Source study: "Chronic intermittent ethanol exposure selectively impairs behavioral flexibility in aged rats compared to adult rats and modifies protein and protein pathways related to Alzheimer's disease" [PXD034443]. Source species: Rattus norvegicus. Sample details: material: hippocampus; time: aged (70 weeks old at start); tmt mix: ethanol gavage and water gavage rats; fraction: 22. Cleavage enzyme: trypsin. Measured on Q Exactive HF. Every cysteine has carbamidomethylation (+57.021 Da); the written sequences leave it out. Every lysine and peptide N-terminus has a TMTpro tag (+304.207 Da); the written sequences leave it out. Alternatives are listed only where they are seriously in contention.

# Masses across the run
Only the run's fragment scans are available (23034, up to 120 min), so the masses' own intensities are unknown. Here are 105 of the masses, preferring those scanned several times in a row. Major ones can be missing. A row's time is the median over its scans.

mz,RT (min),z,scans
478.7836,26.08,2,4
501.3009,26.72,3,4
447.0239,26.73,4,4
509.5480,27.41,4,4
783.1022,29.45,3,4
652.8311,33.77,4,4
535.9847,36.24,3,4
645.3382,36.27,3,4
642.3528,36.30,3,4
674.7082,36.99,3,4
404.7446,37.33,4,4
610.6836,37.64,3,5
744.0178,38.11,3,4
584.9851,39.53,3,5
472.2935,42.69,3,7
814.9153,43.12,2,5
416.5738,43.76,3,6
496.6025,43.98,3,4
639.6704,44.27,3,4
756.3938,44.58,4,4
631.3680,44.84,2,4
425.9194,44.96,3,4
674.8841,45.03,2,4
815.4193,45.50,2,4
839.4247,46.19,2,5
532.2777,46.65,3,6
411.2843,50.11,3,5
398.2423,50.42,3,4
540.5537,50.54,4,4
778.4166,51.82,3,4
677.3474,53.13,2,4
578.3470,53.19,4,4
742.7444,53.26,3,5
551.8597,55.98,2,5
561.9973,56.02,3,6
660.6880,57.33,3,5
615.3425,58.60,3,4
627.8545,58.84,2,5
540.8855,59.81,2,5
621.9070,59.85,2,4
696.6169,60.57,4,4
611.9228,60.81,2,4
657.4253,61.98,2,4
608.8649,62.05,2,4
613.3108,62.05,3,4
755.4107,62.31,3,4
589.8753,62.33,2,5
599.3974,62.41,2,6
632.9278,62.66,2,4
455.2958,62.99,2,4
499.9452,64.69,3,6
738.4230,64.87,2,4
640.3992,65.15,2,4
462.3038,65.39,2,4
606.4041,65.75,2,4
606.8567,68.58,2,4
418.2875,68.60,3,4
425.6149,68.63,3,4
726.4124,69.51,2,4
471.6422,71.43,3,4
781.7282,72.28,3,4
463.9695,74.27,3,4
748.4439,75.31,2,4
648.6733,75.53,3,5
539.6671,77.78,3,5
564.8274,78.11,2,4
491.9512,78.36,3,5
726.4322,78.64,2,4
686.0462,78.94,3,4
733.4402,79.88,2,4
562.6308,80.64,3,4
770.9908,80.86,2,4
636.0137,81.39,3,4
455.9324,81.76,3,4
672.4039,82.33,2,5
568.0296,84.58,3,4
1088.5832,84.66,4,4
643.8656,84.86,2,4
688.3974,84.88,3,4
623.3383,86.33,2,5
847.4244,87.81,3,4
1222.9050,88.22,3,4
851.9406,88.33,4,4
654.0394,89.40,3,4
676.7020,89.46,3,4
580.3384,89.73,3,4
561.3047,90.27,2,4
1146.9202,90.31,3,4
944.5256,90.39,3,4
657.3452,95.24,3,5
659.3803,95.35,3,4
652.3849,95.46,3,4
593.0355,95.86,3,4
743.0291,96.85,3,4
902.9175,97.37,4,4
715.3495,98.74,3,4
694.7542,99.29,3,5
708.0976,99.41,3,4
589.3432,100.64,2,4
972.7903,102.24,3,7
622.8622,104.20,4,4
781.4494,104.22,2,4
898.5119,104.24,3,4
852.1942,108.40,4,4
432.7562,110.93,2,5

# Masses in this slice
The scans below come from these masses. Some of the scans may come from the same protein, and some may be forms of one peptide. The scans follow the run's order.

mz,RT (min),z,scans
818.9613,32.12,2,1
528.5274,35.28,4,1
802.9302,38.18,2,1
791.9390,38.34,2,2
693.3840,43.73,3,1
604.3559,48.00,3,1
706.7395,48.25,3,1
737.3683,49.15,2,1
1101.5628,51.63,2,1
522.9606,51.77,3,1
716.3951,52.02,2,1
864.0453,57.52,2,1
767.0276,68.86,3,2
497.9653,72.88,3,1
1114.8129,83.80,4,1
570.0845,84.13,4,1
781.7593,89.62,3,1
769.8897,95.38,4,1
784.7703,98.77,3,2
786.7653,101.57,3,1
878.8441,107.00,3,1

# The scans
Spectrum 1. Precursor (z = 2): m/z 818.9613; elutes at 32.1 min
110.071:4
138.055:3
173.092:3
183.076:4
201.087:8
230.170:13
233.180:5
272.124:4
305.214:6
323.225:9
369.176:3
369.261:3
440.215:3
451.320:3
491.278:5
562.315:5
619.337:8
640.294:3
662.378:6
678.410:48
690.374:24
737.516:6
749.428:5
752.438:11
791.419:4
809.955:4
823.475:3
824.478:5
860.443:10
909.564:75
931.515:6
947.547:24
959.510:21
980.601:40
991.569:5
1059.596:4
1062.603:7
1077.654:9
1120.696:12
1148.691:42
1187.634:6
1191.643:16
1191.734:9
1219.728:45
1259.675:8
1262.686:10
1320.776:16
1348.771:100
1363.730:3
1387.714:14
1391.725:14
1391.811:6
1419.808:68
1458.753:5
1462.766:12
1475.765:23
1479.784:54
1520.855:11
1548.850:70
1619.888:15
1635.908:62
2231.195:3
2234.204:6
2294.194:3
Fragment matches:
| m/z | ion |
|---|---|
| 305.214 | intact tag |
| 451.320 | y1+ |
| 491.278 | b2+ |
| 562.315 | b3+ |
| 619.337 | b4+ |
| 662.378 | a5+ |
| 678.410 | y4+ |
| 690.374 | b5+ |
| 809.955 | prec-H2O++ |
| 860.443 | b7+ |
| 931.515 | a8+ |
| 947.547 | y7+ |
| 959.510 | b8+ |
Rank 1: GEAGAP[+15.9949]GVP[+15.9949]GGK (low, 40%)

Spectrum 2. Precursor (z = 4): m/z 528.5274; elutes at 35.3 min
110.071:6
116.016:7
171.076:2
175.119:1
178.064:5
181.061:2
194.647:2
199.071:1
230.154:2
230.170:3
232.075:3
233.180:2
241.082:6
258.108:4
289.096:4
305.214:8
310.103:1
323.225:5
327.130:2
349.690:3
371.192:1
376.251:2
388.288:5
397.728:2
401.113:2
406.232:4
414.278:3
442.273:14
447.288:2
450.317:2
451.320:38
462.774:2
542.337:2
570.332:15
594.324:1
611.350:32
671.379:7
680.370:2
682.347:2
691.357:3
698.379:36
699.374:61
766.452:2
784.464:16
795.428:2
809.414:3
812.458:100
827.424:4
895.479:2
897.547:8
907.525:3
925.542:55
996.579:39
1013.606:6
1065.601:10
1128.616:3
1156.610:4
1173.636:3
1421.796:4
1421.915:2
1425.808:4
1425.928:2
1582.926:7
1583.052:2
Fragment matches:
| m/z | ion |
|---|---|
| 110.071 | Imm-H |
| 232.075 | int(AC) |
| 258.108 | int(QE) |
| 289.096 | int(CQ) |
| 305.214 | intact tag |
| 371.192 | int(QEL) |
| 397.728 | b4-H2O++ |
| 414.278 | a1+ |
| 442.273 | b1+ |
| 451.320 | y1+ |
| 542.337 | a2+ |
| 570.332 | b2+ |
| 594.324 | y2-NH3+ |
| 611.350 | y2+ |
| 671.379 | a3+ |
| 680.370 | y3-H2O+ |
| 682.347 | b3-NH3+ |
| 698.379 | y3+ |
| 699.374 | b3+ |
| 784.464 | a4+ |
| 795.428 | b4-NH3+ |
| 809.414 | y4-H2O+ |
| 812.458 | b4+ |
| 827.424 | y4+ |
| 897.547 | a5+ |
| 907.525 | b5-H2O+ |
| 925.542 | b5+ |
| 996.579 | b6+ |
| 1128.616 | a7+ |
| 1156.610 | b7+ |
Rank 1: HQELLACQESCK (high, 99%)

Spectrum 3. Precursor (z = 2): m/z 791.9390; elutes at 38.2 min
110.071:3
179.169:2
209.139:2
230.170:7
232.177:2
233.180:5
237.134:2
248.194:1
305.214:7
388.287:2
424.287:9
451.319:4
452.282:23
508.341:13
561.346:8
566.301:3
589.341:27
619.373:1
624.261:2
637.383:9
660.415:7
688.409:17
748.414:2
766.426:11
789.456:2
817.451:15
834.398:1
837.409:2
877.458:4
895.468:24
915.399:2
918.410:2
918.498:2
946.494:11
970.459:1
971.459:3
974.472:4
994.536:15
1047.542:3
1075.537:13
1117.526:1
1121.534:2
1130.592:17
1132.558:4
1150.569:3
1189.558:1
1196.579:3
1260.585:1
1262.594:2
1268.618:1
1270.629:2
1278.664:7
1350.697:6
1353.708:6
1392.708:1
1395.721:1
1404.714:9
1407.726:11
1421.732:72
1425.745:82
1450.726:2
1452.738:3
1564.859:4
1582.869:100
Fragment matches:
| m/z | ion |
|---|---|
| 110.071 | Imm-H |
| 305.214 | intact tag |
| 424.287 | a1+ |
| 451.319 | y1+ |
| 452.282 | b1+ |
| 508.341 | y2+ |
| 561.346 | a2+ |
| 566.301 | y7++ |
| 589.341 | b2+ |
| 619.373 | y3-H2O+ |
| 637.383 | y3+ |
| 660.415 | a3+ |
| 688.409 | b3+ |
| 748.414 | y4-H2O+ |
| 766.426 | y4+ |
| 789.456 | a4+ |
| 817.451 | b4+ |
| 877.458 | y5-H2O+ |
| 895.468 | y5+ |
| 918.498 | a5+ |
| 946.494 | b5+ |
| 994.536 | y6+ |
| 1047.542 | a6+ |
| 1075.537 | b6+ |
| 1132.558 | b7+ |
| 1582.869 | prec+ |
Rank 1: FHVEEEGK (high, 99%)

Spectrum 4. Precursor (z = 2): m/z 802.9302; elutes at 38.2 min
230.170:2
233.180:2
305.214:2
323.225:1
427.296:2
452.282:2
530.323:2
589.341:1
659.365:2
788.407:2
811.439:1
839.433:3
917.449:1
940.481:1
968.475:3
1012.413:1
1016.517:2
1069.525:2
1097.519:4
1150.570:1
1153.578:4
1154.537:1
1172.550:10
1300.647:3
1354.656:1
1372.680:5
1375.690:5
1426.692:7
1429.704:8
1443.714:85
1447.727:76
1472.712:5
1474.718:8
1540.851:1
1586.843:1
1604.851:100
Fragment matches:
| m/z | ion |
|---|---|
| 305.214 | intact tag |
| 452.282 | b1+ |
| 589.341 | b2+ |
| 788.407 | y4+ |
| 917.449 | y5+ |
| 940.481 | a5+ |
| 968.475 | b5+ |
| 1016.517 | y6+ |
| 1069.525 | a6+ |
| 1097.519 | b6+ |
| 1153.578 | y7+ |
| 1154.537 | b7+ |
| 1604.851 | prec+ |
Rank 1: FHVEEEGK plus a sodium ion in place of a proton (+21.982 Da), site not determined (low, 40%)

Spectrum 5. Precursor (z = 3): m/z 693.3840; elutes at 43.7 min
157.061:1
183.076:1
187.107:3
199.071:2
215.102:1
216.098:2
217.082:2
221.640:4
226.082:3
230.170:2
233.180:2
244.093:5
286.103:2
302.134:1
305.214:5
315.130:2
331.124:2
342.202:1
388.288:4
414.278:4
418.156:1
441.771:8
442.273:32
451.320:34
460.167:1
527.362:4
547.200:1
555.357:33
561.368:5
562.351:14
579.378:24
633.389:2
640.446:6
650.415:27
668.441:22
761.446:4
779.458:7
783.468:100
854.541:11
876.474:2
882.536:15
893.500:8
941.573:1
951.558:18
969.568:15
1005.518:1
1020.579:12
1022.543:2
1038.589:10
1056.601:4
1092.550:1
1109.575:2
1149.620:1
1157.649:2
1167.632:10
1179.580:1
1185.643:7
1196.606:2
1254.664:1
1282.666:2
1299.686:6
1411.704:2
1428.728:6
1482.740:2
Fragment matches:
| m/z | ion |
|---|---|
| 187.107 | int(VS) |
| 199.071 | int(SE-H2O) |
| 215.102 | int(DV) |
| 216.098 | int(EN-CO) |
| 217.082 | int(SE) |
| 221.640 | b1++ |
| 226.082 | int(EN-H2O) |
| 244.093 | int(EN) |
| 302.134 | int(DVS) |
| 305.214 | intact tag |
| 315.130 | int(NEA) |
| 331.124 | int(SEN) |
| 342.202 | int(LID) |
| 414.278 | a1+ |
| 418.156 | int(SSEN) |
| 441.771 | b5++ |
| 442.273 | b1+ |
| 451.320 | y1+ |
| 460.167 | int(SENE) |
| 527.362 | a2+ |
| 555.357 | b2+ |
| 561.368 | y2-H2O+ |
| 562.351 | y2-NH3+ |
| 579.378 | y2+ |
| 633.389 | y3-NH3+ |
| 640.446 | a3+ |
| 650.415 | y3+ |
| 668.441 | b3+ |
| 761.446 | y4-H2O+ |
| 779.458 | y4+ |
| 783.468 | b4+ |
| 854.541 | a5+ |
| 876.474 | y5-NH3+ |
| 882.536 | b5+ |
| 893.500 | y5+ |
| 941.573 | a6+ |
| 951.558 | b6-H2O+ |
| 969.568 | b6+ |
| 1005.518 | y6-NH3+ |
| 1022.543 | y6+ |
| 1038.589 | b7-H2O+ |
| 1056.601 | b7+ |
| 1092.550 | y7-NH3+ |
| 1109.575 | y7+ |
| 1157.649 | a8+ |
| 1167.632 | b8-H2O+ |
| 1179.580 | y8-NH3+ |
| 1185.643 | b8+ |
| 1196.606 | y8+ |
| 1282.666 | b9-NH3+ |
| 1299.686 | b9+ |
| 1411.704 | b10-NH3+ |
| 1428.728 | b10+ |
| 1482.740 | b11-NH3+ |
Rank 1: HLIDVSSENEAQK (high, 99%)

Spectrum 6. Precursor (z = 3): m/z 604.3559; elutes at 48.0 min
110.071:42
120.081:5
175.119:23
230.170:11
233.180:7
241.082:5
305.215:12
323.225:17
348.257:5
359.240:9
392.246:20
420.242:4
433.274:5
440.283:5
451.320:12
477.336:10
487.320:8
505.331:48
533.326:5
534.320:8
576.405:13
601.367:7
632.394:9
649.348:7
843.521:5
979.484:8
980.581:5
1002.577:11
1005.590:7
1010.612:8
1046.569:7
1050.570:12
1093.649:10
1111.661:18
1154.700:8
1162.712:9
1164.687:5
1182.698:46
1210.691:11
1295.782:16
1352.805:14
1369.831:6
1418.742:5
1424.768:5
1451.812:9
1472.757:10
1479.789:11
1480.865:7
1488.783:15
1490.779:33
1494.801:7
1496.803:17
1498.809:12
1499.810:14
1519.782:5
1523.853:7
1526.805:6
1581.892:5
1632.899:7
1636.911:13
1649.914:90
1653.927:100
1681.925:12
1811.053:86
Fragment matches:
| m/z | ion |
|---|---|
| 175.119 | y1+ |
| 305.215 | intact tag |
| 359.240 | y3+ |
| 392.246 | b1+ |
| 534.320 | b3+ |
| 601.367 | y5+ |
| 649.348 | b4+ |
| 1162.712 | y7+ |
| 1182.698 | a6+ |
| 1210.691 | b6+ |
| 1523.853 | b9+ |
| 1811.053 | prec+ |
Rank 1: SAADKELEALR (fairly high, 90%)

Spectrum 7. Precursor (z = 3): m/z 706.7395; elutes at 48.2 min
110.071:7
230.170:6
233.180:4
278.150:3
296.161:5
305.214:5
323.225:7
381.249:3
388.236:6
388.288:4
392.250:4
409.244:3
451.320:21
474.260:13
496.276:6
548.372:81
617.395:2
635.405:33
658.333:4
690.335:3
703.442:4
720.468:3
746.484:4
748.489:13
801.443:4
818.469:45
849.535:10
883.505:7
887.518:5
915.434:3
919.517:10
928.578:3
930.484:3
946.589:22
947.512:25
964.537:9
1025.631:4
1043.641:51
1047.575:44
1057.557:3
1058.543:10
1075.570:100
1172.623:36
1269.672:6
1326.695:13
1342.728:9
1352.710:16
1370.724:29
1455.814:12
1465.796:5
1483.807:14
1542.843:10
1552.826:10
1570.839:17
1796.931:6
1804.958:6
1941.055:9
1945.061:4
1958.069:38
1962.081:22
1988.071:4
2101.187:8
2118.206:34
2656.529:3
Fragment matches:
| m/z | ion |
|---|---|
| 278.150 | int(PPT-H2O) |
| 296.161 | int(PPT) |
| 305.214 | intact tag |
| 409.244 | int(PPTL) |
| 451.320 | y1+ |
| 474.260 | b5++ |
| 496.276 | int(PPTLS) |
| 548.372 | y2+ |
| 617.395 | y3-H2O+ |
| 635.405 | y3+ |
| 703.442 | b3+ |
| 748.489 | y4+ |
| 801.443 | b4-NH3+ |
| 818.469 | b4+ |
| 849.535 | y5+ |
| 919.517 | a5+ |
| 928.578 | y6-H2O+ |
| 930.484 | b5-NH3+ |
| 946.589 | y6+ |
| 947.512 | b5+ |
| 1025.631 | y7-H2O+ |
| 1043.641 | y7+ |
| 1047.575 | a6+ |
| 1057.557 | b6-H2O+ |
| 1058.543 | b6-NH3+ |
| 1075.570 | b6+ |
| 1172.623 | b7+ |
| 1269.672 | b8+ |
| 1342.728 | a9+ |
| 1352.710 | b9-H2O+ |
| 1370.724 | b9+ |
| 1455.814 | a10+ |
| 1465.796 | b10-H2O+ |
| 1483.807 | b10+ |
| 1542.843 | a11+ |
| 1552.826 | b11-H2O+ |
| 1570.839 | b11+ |
| 2118.206 | prec+ |
Rank 1: RLEDEQPPTLSPK (high, 99%)

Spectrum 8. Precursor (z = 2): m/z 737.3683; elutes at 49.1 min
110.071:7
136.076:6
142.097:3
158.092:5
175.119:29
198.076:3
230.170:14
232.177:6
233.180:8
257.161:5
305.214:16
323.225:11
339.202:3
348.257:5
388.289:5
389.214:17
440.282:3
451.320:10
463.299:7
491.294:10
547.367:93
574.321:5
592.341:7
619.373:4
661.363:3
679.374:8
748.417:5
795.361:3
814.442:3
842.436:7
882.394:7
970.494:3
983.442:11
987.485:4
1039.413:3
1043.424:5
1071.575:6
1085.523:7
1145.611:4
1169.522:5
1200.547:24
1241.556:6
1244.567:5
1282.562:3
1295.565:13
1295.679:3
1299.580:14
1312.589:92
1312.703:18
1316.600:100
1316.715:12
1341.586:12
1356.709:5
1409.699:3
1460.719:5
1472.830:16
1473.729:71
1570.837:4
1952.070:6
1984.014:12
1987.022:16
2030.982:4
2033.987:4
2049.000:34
Fragment matches:
| m/z | ion |
|---|---|
| 136.076 | Imm-Y |
| 158.092 | y1-NH3+ |
| 175.119 | y1+ |
| 257.161 | y2-NH3+ |
| 305.214 | intact tag |
| 389.214 | y3+ |
| 463.299 | a1+ |
| 491.294 | b1+ |
| 592.341 | b2+ |
| 661.363 | b3-H2O+ |
| 679.374 | b3+ |
| 795.361 | y6+ |
| 814.442 | a4+ |
| 842.436 | b4+ |
| 882.394 | y7+ |
| 970.494 | b5+ |
| 983.442 | y8+ |
| 1085.523 | b6+ |
| 1200.547 | b7+ |
| 1473.729 | prec+ |
Rank 1: WTSYQDDVR (high, 99%)

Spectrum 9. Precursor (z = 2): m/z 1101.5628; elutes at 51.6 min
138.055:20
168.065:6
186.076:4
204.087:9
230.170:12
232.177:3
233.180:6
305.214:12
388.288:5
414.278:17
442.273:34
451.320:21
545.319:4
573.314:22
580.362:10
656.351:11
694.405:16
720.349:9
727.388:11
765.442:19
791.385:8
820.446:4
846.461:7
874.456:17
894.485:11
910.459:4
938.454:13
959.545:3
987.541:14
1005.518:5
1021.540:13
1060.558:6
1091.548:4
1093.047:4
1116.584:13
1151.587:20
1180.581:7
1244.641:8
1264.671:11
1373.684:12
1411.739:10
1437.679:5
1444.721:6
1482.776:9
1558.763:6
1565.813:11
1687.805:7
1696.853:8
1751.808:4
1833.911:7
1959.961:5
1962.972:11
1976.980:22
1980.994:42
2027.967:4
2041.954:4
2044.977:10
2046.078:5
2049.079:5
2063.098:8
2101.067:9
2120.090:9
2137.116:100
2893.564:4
Fragment matches:
| m/z | ion |
|---|---|
| 305.214 | intact tag |
| 414.278 | a1+ |
| 442.273 | b1+ |
| 451.320 | y1+ |
| 545.319 | a2+ |
| 573.314 | b2+ |
| 580.362 | y2+ |
| 656.351 | b3-CH4SO+ |
| 694.405 | y3+ |
| 720.349 | b3+ |
| 727.388 | b4-CH4SO+ |
| 765.442 | y4+ |
| 791.385 | b4+ |
| 874.456 | b5-CH4SO+ |
| 894.485 | y5+ |
| 910.459 | a5+ |
| 938.454 | b5+ |
| 987.541 | b6-CH4SO+ |
| 1005.518 | y6-NH3+ |
| 1093.047 | prec-NH3++ |
| 1116.584 | b7-CH4SO+ |
| 1151.587 | y7+ |
| 1180.581 | b7+ |
| 1244.641 | b8-CH4SO+ |
| 1264.671 | y8+ |
| 1373.684 | b9-CH4SO+ |
| 1411.739 | y9+ |
| 1437.679 | b9+ |
| 1444.721 | b10-CH4SO+ |
| 1482.776 | y10+ |
| 1558.763 | b11-CH4SO+ |
| 1565.813 | y11-CH4SO+ |
| 1687.805 | b12-CH4SO+ |
| 1696.853 | y12-CH4SO+ |
| 1751.808 | b12+ |
Rank 1: HMM[+15.9949]AFIEQEANEK (high, 98%)

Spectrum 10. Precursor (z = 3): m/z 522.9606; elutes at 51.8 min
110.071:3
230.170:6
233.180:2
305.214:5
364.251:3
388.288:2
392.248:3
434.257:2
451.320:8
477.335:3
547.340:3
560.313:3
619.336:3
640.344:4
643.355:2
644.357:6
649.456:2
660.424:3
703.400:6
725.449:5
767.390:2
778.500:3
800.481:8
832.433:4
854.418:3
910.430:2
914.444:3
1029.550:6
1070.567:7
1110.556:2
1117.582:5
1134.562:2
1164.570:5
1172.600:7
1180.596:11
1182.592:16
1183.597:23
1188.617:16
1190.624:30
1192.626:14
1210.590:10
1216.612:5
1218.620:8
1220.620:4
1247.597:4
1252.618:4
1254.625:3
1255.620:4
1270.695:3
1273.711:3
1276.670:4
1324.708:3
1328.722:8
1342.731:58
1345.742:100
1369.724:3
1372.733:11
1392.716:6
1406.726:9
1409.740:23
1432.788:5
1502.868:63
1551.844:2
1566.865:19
Fragment matches:
| m/z | ion |
|---|---|
| 305.214 | intact tag |
| 364.251 | a1+ |
| 392.248 | b1+ |
| 451.320 | y1+ |
| 477.335 | a2+ |
| 649.456 | y3+ |
| 767.390 | b4+ |
| 800.481 | y4+ |
| 854.418 | b5-CH4SO+ |
| 1566.865 | prec+ |
Rank 1: SLM[+15.9949]DEVVK with a sodium ion in place of a proton (+21.982 Da) (unlocalised) (very low, 30%)

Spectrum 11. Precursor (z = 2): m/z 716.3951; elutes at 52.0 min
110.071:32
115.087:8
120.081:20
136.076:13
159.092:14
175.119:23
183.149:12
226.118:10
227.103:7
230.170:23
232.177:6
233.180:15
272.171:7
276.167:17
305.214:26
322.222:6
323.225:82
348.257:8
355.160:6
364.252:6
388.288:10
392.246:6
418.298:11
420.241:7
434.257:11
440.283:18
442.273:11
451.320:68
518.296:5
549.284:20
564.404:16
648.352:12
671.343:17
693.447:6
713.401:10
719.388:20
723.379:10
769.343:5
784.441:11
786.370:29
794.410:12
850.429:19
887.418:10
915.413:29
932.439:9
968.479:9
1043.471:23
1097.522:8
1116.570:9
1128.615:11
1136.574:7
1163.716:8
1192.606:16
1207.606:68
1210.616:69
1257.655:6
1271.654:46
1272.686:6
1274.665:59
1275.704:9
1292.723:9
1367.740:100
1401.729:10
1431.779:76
Fragment matches:
| m/z | ion |
|---|---|
| 305.214 | intact tag |
| 434.257 | b1+ |
| 451.320 | y1+ |
| 549.284 | b2+ |
| 648.352 | b3+ |
| 713.401 | y3+ |
| 719.388 | b4+ |
| 784.441 | y4+ |
| 850.429 | b5+ |
| 1431.779 | prec+ |
Rank 1: EDVAMMK (fairly high, 90%)

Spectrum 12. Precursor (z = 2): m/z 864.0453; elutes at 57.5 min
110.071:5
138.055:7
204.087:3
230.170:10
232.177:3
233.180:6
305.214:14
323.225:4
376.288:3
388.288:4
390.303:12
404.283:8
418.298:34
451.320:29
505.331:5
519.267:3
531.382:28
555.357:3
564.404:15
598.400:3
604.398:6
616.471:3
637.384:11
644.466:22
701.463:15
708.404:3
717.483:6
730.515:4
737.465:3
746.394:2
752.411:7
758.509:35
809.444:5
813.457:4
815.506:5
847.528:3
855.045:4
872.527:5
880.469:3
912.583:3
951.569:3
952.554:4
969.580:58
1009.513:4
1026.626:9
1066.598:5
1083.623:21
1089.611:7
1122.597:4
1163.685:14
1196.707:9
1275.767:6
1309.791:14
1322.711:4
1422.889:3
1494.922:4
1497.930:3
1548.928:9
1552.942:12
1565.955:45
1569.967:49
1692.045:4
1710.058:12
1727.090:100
Fragment matches:
| m/z | ion |
|---|---|
| 110.071 | Imm-H |
| 305.214 | intact tag |
| 390.303 | a1+ |
| 418.298 | b1+ |
| 451.320 | y1+ |
| 519.267 | int(PGNHL) |
| 531.382 | b2+ |
| 564.404 | y2+ |
| 616.471 | a3+ |
| 644.466 | b3+ |
| 701.463 | y3+ |
| 730.515 | a4+ |
| 758.509 | b4+ |
| 815.506 | y4+ |
| 855.045 | prec-H2O++ |
| 872.527 | y5+ |
| 912.583 | b6+ |
| 952.554 | y6-NH3+ |
| 969.580 | y6+ |
| 1026.626 | b7+ |
| 1066.598 | y7-NH3+ |
| 1083.623 | y7+ |
| 1163.685 | b8+ |
| 1196.707 | y8+ |
| 1309.791 | y9+ |
| 1727.090 | prec+ |
Rank 1: ILINPGNHLK (high, 99%)

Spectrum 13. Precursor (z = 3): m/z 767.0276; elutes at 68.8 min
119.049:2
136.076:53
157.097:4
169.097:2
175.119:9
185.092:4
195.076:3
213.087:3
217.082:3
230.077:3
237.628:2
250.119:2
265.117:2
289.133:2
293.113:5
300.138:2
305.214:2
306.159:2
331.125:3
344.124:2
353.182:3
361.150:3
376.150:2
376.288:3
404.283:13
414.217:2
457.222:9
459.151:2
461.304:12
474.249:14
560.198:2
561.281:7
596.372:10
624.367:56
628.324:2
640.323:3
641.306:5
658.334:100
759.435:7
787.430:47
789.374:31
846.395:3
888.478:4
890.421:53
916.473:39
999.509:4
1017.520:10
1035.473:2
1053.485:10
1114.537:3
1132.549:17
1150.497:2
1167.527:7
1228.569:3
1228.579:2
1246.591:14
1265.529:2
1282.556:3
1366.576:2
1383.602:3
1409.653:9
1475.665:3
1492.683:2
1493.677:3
Fragment matches:
| m/z | ion |
|---|---|
| 136.076 | Imm-Y |
| 157.097 | int(PS-CO) |
| 169.097 | int(PA) |
| 175.119 | y1+ |
| 185.092 | int(PS) |
| 217.082 | int(TD) |
| 230.077 | int(DN) |
| 237.628 | y4++ |
| 265.117 | int(YT) |
| 289.133 | y2-NH3+ |
| 293.113 | int(YE) |
| 300.138 | int(PAM) |
| 305.214 | intact tag |
| 306.159 | y2+ |
| 331.125 | int(TDN) |
| 353.182 | int(PSPA) |
| 376.288 | a1+ |
| 404.283 | b1+ |
| 457.222 | y4-NH3+ |
| 461.304 | b2+ |
| 474.249 | y4+ |
| 561.281 | y5+ |
| 596.372 | a3+ |
| 624.367 | b3+ |
| 640.323 | y6-H2O+ |
| 641.306 | y6-NH3+ |
| 658.334 | y6+ |
| 759.435 | a4+ |
| 787.430 | b4+ |
| 789.374 | y7+ |
| 888.478 | a5+ |
| 890.421 | y8+ |
| 916.473 | b5+ |
| 999.509 | b6-H2O+ |
| 1017.520 | b6+ |
| 1035.473 | y9-H2O+ |
| 1053.485 | y9+ |
| 1114.537 | b7-H2O+ |
| 1132.549 | b7+ |
| 1150.497 | y10-NH3+ |
| 1167.527 | y10+ |
| 1228.579 | b8-H2O+ |
| 1246.591 | b8+ |
| 1265.529 | y11-NH3+ |
| 1282.556 | y11+ |
| 1366.576 | y12-NH3+ |
| 1383.602 | y12+ |
| 1409.653 | b9+ |
| 1492.683 | b10-H2O+ |
| 1493.677 | b10-NH3+ |
Rank 1: VGYYETDNYTMPSPAMR (high, 99%)

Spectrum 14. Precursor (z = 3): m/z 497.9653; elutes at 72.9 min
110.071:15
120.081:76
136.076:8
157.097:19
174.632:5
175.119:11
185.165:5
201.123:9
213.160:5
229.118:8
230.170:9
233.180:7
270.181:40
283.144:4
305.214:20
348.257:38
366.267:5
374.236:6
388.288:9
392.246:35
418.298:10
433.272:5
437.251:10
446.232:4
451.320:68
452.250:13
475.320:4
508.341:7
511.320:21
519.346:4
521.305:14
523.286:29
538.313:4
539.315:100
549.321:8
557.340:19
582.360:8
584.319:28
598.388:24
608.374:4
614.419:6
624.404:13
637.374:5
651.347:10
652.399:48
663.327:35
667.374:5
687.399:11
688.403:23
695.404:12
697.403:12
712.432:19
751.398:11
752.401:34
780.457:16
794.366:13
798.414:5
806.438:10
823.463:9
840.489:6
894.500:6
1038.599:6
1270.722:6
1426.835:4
Fragment matches:
| m/z | ion |
|---|---|
| 120.081 | Imm-F |
| 305.214 | intact tag |
| 392.246 | b1+ |
| 451.320 | y1+ |
| 511.320 | a2+ |
| 521.305 | b2-H2O+ |
| 539.315 | b2+ |
| 598.388 | y2+ |
| 624.404 | a3+ |
| 652.399 | b3+ |
| 695.404 | y3-NH3+ |
| 712.432 | y3+ |
| 780.457 | b4+ |
| 823.463 | y4-NH3+ |
| 840.489 | y4+ |
| 894.500 | b5+ |
Rank 1: SFLQNFK (high, 99%)

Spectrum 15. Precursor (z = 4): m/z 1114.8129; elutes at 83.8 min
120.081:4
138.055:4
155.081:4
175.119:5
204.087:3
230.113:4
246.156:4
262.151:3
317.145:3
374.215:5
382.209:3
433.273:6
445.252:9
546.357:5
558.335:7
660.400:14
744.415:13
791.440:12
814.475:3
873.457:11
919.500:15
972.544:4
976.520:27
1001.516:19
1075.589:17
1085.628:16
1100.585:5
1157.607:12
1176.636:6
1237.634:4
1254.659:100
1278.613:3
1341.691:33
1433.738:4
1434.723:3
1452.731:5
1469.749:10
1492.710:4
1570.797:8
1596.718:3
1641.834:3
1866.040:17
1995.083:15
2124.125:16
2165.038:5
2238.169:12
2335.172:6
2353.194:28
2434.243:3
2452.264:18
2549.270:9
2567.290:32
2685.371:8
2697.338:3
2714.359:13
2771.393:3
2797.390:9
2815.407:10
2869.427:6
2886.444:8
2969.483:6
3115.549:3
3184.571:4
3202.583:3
Fragment matches:
| m/z | ion |
|---|---|
| 120.081 | Imm-F |
| 155.081 | int(PG) |
| 175.119 | y1+ |
| 230.113 | int(TQ) |
| 246.156 | y2+ |
| 317.145 | int(TQS) |
| 374.215 | y3+ |
| 382.209 | int(PGVQ) |
| 433.273 | b1+ |
| 445.252 | y4+ |
| 546.357 | b2+ |
| 558.335 | y5+ |
| 660.400 | b3+ |
| 744.415 | y6+ |
| 791.440 | b4+ |
| 873.457 | y7+ |
| 919.500 | b5+ |
| 976.520 | b6+ |
| 1001.516 | y8+ |
| 1075.589 | b7+ |
| 1100.585 | y9+ |
| 1157.607 | y10+ |
| 1176.636 | b8+ |
| 1237.634 | y11-NH3+ |
| 1254.659 | y11+ |
| 1341.691 | y12+ |
| 1433.738 | b10+ |
| 1434.723 | b20-H2O++ |
| 1452.731 | y13-NH3+ |
| 1469.749 | y13+ |
| 1570.797 | y14+ |
| 1641.834 | y15+ |
| 1866.040 | b11+ |
| 1995.083 | b12+ |
| 2124.125 | b13+ |
| 2238.169 | b14+ |
| 2335.172 | b15-H2O+ |
| 2353.194 | b15+ |
| 2434.243 | b16-H2O+ |
| 2452.264 | b16+ |
| 2549.270 | b17-H2O+ |
| 2567.290 | b17+ |
| 2697.338 | b18-NH3+ |
| 2714.359 | b18+ |
| 2797.390 | b19-H2O+ |
| 2815.407 | b19+ |
| 2869.427 | b20-NH3+ |
| 2886.444 | b20+ |
| 2969.483 | b21-H2O+ |
| 3115.549 | b22+ |
| 3184.571 | b23-H2O+ |
| 3202.583 | b23+ |
Rank 1: QLNMQGVTQEKEENDVDFTATQSPGVQEWLAQAR (high, 99%)

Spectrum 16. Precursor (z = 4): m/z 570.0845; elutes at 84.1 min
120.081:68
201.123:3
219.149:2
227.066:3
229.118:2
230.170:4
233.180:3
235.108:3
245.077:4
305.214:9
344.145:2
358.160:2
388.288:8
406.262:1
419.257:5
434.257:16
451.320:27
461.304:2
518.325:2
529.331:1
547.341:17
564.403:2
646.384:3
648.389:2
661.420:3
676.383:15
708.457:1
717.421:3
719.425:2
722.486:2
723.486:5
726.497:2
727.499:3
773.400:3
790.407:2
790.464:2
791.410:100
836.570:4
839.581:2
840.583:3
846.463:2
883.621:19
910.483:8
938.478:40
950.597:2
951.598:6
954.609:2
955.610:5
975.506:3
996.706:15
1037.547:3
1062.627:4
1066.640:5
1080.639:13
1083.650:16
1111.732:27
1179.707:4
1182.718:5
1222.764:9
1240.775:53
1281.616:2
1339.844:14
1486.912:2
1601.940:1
Fragment matches:
| m/z | ion |
|---|---|
| 120.081 | Imm-F |
| 201.123 | int(VE-CO) |
| 227.066 | int(ED-H2O) |
| 229.118 | int(VE) |
| 245.077 | int(ED) |
| 305.214 | intact tag |
| 344.145 | int(VED) |
| 358.160 | int(LED) |
| 406.262 | a1+ |
| 434.257 | b1+ |
| 451.320 | y1+ |
| 529.331 | b2-H2O+ |
| 547.341 | b2+ |
| 648.389 | a3+ |
| 661.420 | y6-H2O++ |
| 676.383 | b3+ |
| 773.400 | b4-H2O+ |
| 790.464 | int(EDLK) |
| 791.410 | b4+ |
| 883.621 | y2+ |
| 910.483 | a5+ |
| 938.478 | b5+ |
| 996.706 | y3+ |
| 1037.547 | b6+ |
| 1111.732 | y4+ |
| 1222.764 | y5-H2O+ |
| 1240.775 | y5+ |
| 1281.616 | b8+ |
| 1339.844 | y6+ |
| 1486.912 | y7+ |
| 1601.940 | y8+ |
Rank 1: ELEDFVEDLKK (high, 99%)

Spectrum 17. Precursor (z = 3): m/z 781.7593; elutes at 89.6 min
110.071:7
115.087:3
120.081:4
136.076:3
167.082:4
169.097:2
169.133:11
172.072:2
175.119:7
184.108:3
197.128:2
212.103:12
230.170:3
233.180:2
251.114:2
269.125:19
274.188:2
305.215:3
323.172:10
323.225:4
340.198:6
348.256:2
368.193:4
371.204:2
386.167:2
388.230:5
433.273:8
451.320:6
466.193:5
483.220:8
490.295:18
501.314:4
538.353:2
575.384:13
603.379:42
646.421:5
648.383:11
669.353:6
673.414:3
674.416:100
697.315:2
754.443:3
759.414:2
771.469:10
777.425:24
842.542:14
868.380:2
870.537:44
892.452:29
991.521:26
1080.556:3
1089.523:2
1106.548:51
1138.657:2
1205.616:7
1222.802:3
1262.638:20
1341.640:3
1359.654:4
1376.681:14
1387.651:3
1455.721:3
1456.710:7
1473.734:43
Fragment matches:
| m/z | ion |
|---|---|
| 120.081 | Imm-F |
| 169.097 | int(AP) |
| 169.133 | int(PV-CO) |
| 172.072 | int(NG) |
| 175.119 | y1+ |
| 184.108 | int(PN-CO) |
| 197.128 | int(PV) |
| 212.103 | int(PN) |
| 269.125 | int(PNG) |
| 274.188 | y2+ |
| 305.215 | intact tag |
| 368.193 | int(VPNG) |
| 371.204 | y3-NH3+ |
| 386.167 | int(NGVD) |
| 388.230 | y3+ |
| 433.273 | b1+ |
| 483.220 | int(PNGVD) |
| 490.295 | b2+ |
| 501.314 | y4+ |
| 575.384 | a3+ |
| 603.379 | b3+ |
| 646.421 | a4+ |
| 648.383 | y5+ |
| 674.416 | b4+ |
| 754.443 | b5-NH3+ |
| 759.414 | y6-H2O+ |
| 771.469 | b5+ |
| 777.425 | y6+ |
| 842.542 | a6+ |
| 870.537 | b6+ |
| 892.452 | y7+ |
| 991.521 | y8+ |
| 1089.523 | y9-NH3+ |
| 1106.548 | y9+ |
| 1138.657 | b9+ |
| 1205.616 | y10+ |
| 1262.638 | y11+ |
| 1359.654 | y12-NH3+ |
| 1376.681 | y12+ |
| 1455.721 | y13-H2O+ |
| 1456.710 | y13-NH3+ |
| 1473.734 | y13+ |
Rank 1: QGLAPVPNGVDVDEFINVR (high, 99%)

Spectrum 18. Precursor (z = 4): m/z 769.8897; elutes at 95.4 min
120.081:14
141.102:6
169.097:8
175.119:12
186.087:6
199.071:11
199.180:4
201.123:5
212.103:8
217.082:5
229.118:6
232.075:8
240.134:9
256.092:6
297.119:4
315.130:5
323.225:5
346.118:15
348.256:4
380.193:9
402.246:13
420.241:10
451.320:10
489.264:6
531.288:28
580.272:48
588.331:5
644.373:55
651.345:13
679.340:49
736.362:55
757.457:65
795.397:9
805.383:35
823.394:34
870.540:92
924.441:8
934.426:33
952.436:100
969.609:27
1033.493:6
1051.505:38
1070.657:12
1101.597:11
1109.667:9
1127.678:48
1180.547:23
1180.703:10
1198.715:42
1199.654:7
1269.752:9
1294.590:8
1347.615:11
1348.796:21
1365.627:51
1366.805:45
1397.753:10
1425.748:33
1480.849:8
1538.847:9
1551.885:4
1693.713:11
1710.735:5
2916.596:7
Fragment matches:
| m/z | ion |
|---|---|
| 141.102 | int(PA-CO) |
| 169.097 | int(PA) |
| 175.119 | y1+ |
| 186.087 | int(NA) |
| 199.071 | int(SE-H2O) |
| 201.123 | int(TV) |
| 212.103 | int(NP) |
| 217.082 | int(SE) |
| 229.118 | int(EV) |
| 232.075 | int(AC) |
| 240.134 | int(PAA) |
| 297.119 | int(ENA-H2O) |
| 315.130 | int(ENA) |
| 346.118 | int(NAC) |
| 402.246 | y3+ |
| 420.241 | b1+ |
| 531.288 | y4+ |
| 580.272 | b2+ |
| 644.373 | y5+ |
| 651.345 | a3+ |
| 679.340 | b3+ |
| 736.362 | b4+ |
| 757.457 | y6+ |
| 795.397 | a5+ |
| 805.383 | b5-H2O+ |
| 823.394 | b5+ |
| 870.540 | y7+ |
| 924.441 | a6+ |
| 934.426 | b6-H2O+ |
| 952.436 | b6+ |
| 969.609 | y8+ |
| 1033.493 | b7-H2O+ |
| 1051.505 | b7+ |
| 1070.657 | y9+ |
| 1109.667 | y10-H2O+ |
| 1127.678 | y10+ |
| 1180.547 | b8+ |
| 1180.703 | y11-H2O+ |
| 1198.715 | y11+ |
| 1269.752 | y12+ |
| 1294.590 | b9+ |
| 1347.615 | b10-H2O+ |
| 1348.796 | y13-H2O+ |
| 1365.627 | b10+ |
| 1366.805 | y13+ |
| 1480.849 | y14+ |
| 1551.885 | y15+ |
| 1693.713 | b13-NH3+ |
| 1710.735 | b13+ |
Rank 1: DCVGSEVENACANPAAGTVILLENLR (high, 99%)

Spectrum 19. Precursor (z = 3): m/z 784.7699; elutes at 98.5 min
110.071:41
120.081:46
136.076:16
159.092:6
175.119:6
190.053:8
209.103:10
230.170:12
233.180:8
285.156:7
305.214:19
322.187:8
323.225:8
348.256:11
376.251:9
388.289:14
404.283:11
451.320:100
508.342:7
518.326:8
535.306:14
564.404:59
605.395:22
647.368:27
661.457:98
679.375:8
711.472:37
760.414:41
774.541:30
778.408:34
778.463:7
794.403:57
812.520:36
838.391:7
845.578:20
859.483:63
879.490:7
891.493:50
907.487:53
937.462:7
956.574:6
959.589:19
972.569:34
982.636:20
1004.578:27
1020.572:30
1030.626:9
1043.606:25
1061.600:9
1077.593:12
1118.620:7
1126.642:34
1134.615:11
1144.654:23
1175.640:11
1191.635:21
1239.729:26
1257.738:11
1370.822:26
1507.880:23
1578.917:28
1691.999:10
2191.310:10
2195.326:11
Fragment matches:
| m/z | ion |
|---|---|
| 120.081 | Imm-F |
| 285.156 | int(IGGG) |
| 305.214 | intact tag |
| 404.283 | b1+ |
| 451.320 | y1+ |
| 518.326 | b2+ |
| 564.404 | y2+ |
| 647.368 | b3+ |
| 711.472 | y3+ |
| 794.403 | b4+ |
| 812.520 | y4+ |
| 879.490 | a5+ |
| 907.487 | b5+ |
| 956.574 | b6-CH4SO+ |
| 959.589 | y5+ |
| 1020.572 | b6+ |
| 1030.626 | y6+ |
| 1077.593 | b7+ |
| 1134.615 | b8+ |
| 1191.635 | b9+ |
Rank 1: VNEM[+15.9949]IIGGGMAFTFLK (medium, 80%); or VNEMIIGGGM[+15.9949]AFTFLK (very low, 20%)
The doubt is over which residue is modified.

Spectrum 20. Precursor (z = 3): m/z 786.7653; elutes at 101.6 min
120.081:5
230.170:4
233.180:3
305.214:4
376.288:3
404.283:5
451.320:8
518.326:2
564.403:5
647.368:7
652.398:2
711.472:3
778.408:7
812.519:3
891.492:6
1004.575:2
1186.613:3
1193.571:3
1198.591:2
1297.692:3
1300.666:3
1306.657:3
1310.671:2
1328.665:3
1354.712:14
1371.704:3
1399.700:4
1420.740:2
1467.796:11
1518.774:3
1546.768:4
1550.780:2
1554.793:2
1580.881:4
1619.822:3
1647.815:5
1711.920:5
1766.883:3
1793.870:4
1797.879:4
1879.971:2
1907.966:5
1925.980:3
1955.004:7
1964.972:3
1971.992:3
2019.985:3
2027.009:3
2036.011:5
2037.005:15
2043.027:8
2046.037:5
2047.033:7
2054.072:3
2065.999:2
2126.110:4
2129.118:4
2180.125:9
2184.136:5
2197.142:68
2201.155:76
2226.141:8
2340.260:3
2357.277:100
Fragment matches: none made
Rank 1: unidentified

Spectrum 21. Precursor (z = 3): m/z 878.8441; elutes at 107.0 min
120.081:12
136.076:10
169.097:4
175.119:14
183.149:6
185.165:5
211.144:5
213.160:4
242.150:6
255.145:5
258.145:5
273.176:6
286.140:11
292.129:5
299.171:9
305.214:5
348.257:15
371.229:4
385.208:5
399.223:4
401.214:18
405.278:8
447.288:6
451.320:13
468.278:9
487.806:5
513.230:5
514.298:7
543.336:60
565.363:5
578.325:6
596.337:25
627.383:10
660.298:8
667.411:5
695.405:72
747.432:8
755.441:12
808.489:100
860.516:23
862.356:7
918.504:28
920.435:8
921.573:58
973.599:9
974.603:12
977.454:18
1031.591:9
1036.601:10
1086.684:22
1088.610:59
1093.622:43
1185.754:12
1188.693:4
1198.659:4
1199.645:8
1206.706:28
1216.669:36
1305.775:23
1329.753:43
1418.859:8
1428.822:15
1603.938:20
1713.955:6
Fragment matches:
| m/z | ion |
|---|---|
| 136.076 | Imm-Y |
| 175.119 | y1+ |
| 185.165 | int(VL-CO) |
| 213.160 | int(VL) |
| 242.150 | int(LQ) |
| 255.145 | y2-NH3+ |
| 286.140 | int(LDG) |
| 292.129 | int(YQ) |
| 299.171 | int(LQG) |
| 305.214 | intact tag |
| 385.208 | int(DGLV) |
| 399.223 | int(LLDG) |
| 401.214 | y3+ |
| 468.278 | b1+ |
| 514.298 | y4+ |
| 578.325 | b2-H2O+ |
| 596.337 | b2+ |
| 627.383 | y5+ |
| 667.411 | a3+ |
| 695.405 | b3+ |
| 755.441 | y6+ |
| 808.489 | b4+ |
| 918.504 | y7+ |
| 921.573 | b5+ |
| 1031.591 | y8+ |
| 1036.601 | b6+ |
| 1088.610 | y9+ |
| 1093.622 | b7+ |
| 1188.693 | b8-H2O+ |
| 1198.659 | y10-H2O+ |
| 1199.645 | y10-NH3+ |
| 1206.706 | b8+ |
| 1216.669 | y10+ |
| 1305.775 | b9+ |
| 1329.753 | y11+ |
| 1418.859 | b10+ |
| 1428.822 | y12+ |
| 1603.938 | b12+ |
| 1713.955 | y15+ |
Rank 1: YQVLLDGLVLQGLYQLLEPR (high, 99%)

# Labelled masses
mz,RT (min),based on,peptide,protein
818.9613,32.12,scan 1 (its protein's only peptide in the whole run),GEAGAP[+15.9949]GVP[+15.9949]GGK (only a guess),"Col3a1, if the peptide is right (rests on one peptide)"
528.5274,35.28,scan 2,HQELLACQESCK,Syne1
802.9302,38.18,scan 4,"FHVEEEGK and a sodium ion in place of a proton (+21.982 Da), position not fixed by the fragments (only a guess)","Pgk1, if the peptide is right"
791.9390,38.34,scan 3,FHVEEEGK,Pgk1
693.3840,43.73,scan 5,HLIDVSSENEAQK,Syne1
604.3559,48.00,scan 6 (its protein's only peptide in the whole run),SAADKELEALR,Apc2 (rests on one peptide)
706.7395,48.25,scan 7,RLEDEQPPTLSPK,Kcnma1
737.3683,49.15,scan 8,WTSYQDDVR,Syne1
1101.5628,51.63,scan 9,HMM[+15.9949]AFIEQEANEK,Atp6v1e1
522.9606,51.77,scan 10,"SLM[+15.9949]DEVVK, carrying a sodium ion in place of a proton (+21.982 Da) at an undetermined site (only a guess)","Pgk1, if the peptide is right"
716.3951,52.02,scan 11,EDVAMMK,Syne1
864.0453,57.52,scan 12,ILINPGNHLK,Kcnma1
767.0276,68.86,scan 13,VGYYETDNYTMPSPAMR,Faah
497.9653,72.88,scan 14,SFLQNFK,Faah
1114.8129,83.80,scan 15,QLNMQGVTQEKEENDVDFTATQSPGVQEWLAQAR,Syne1
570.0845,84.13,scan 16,ELEDFVEDLKK,Etl4
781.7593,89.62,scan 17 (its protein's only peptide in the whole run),QGLAPVPNGVDVDEFINVR,Cdh8 (rests on one peptide)
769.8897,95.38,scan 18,DCVGSEVENACANPAAGTVILLENLR,Pgk1
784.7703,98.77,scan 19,VNEM[+15.9949]IIGGGMAFTFLK (site uncertain),Pgk1
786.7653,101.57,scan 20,unknown,-
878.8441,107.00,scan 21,YQVLLDGLVLQGLYQLLEPR,Atp6v1e1

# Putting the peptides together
- Scans 2, 5, 8, 11 and 15: 5 peptides of Spectrin repeat containing nuclear envelope protein 1 (Syne1, A0ABK0LEP2). These scans cover residues 845-856, 1180-1192, 1718-1724, 3379-3387 and 6190-6223 of its 8820 residues.
- Scans 3, 18 and 19: 3 peptides of Phosphoglycerate kinase 1 (Pgk1, P16617). These scans cover residues 98-131 and 231-246 of its 417 residues. Scans 4 and 10 may belong here too.
- Scans 7 and 12: 2 peptides of Calcium-activated potassium channel subunit alpha-1 (Kcnma1, Q62976). These scans cover residues 649-658 and 702-714 of its 1209 residues.
- Scans 9 and 21: 2 peptides of V-type proton ATPase subunit E 1 (Atp6v1e1, Q6PCU2). These scans cover residues 14-26 and 112-131 of its 226 residues.
- Scans 13 and 14: 2 peptides of Fatty-acid amide hydrolase 1 (Faah, P97612). These scans cover residues 327-343 and 387-393 of its 579 residues.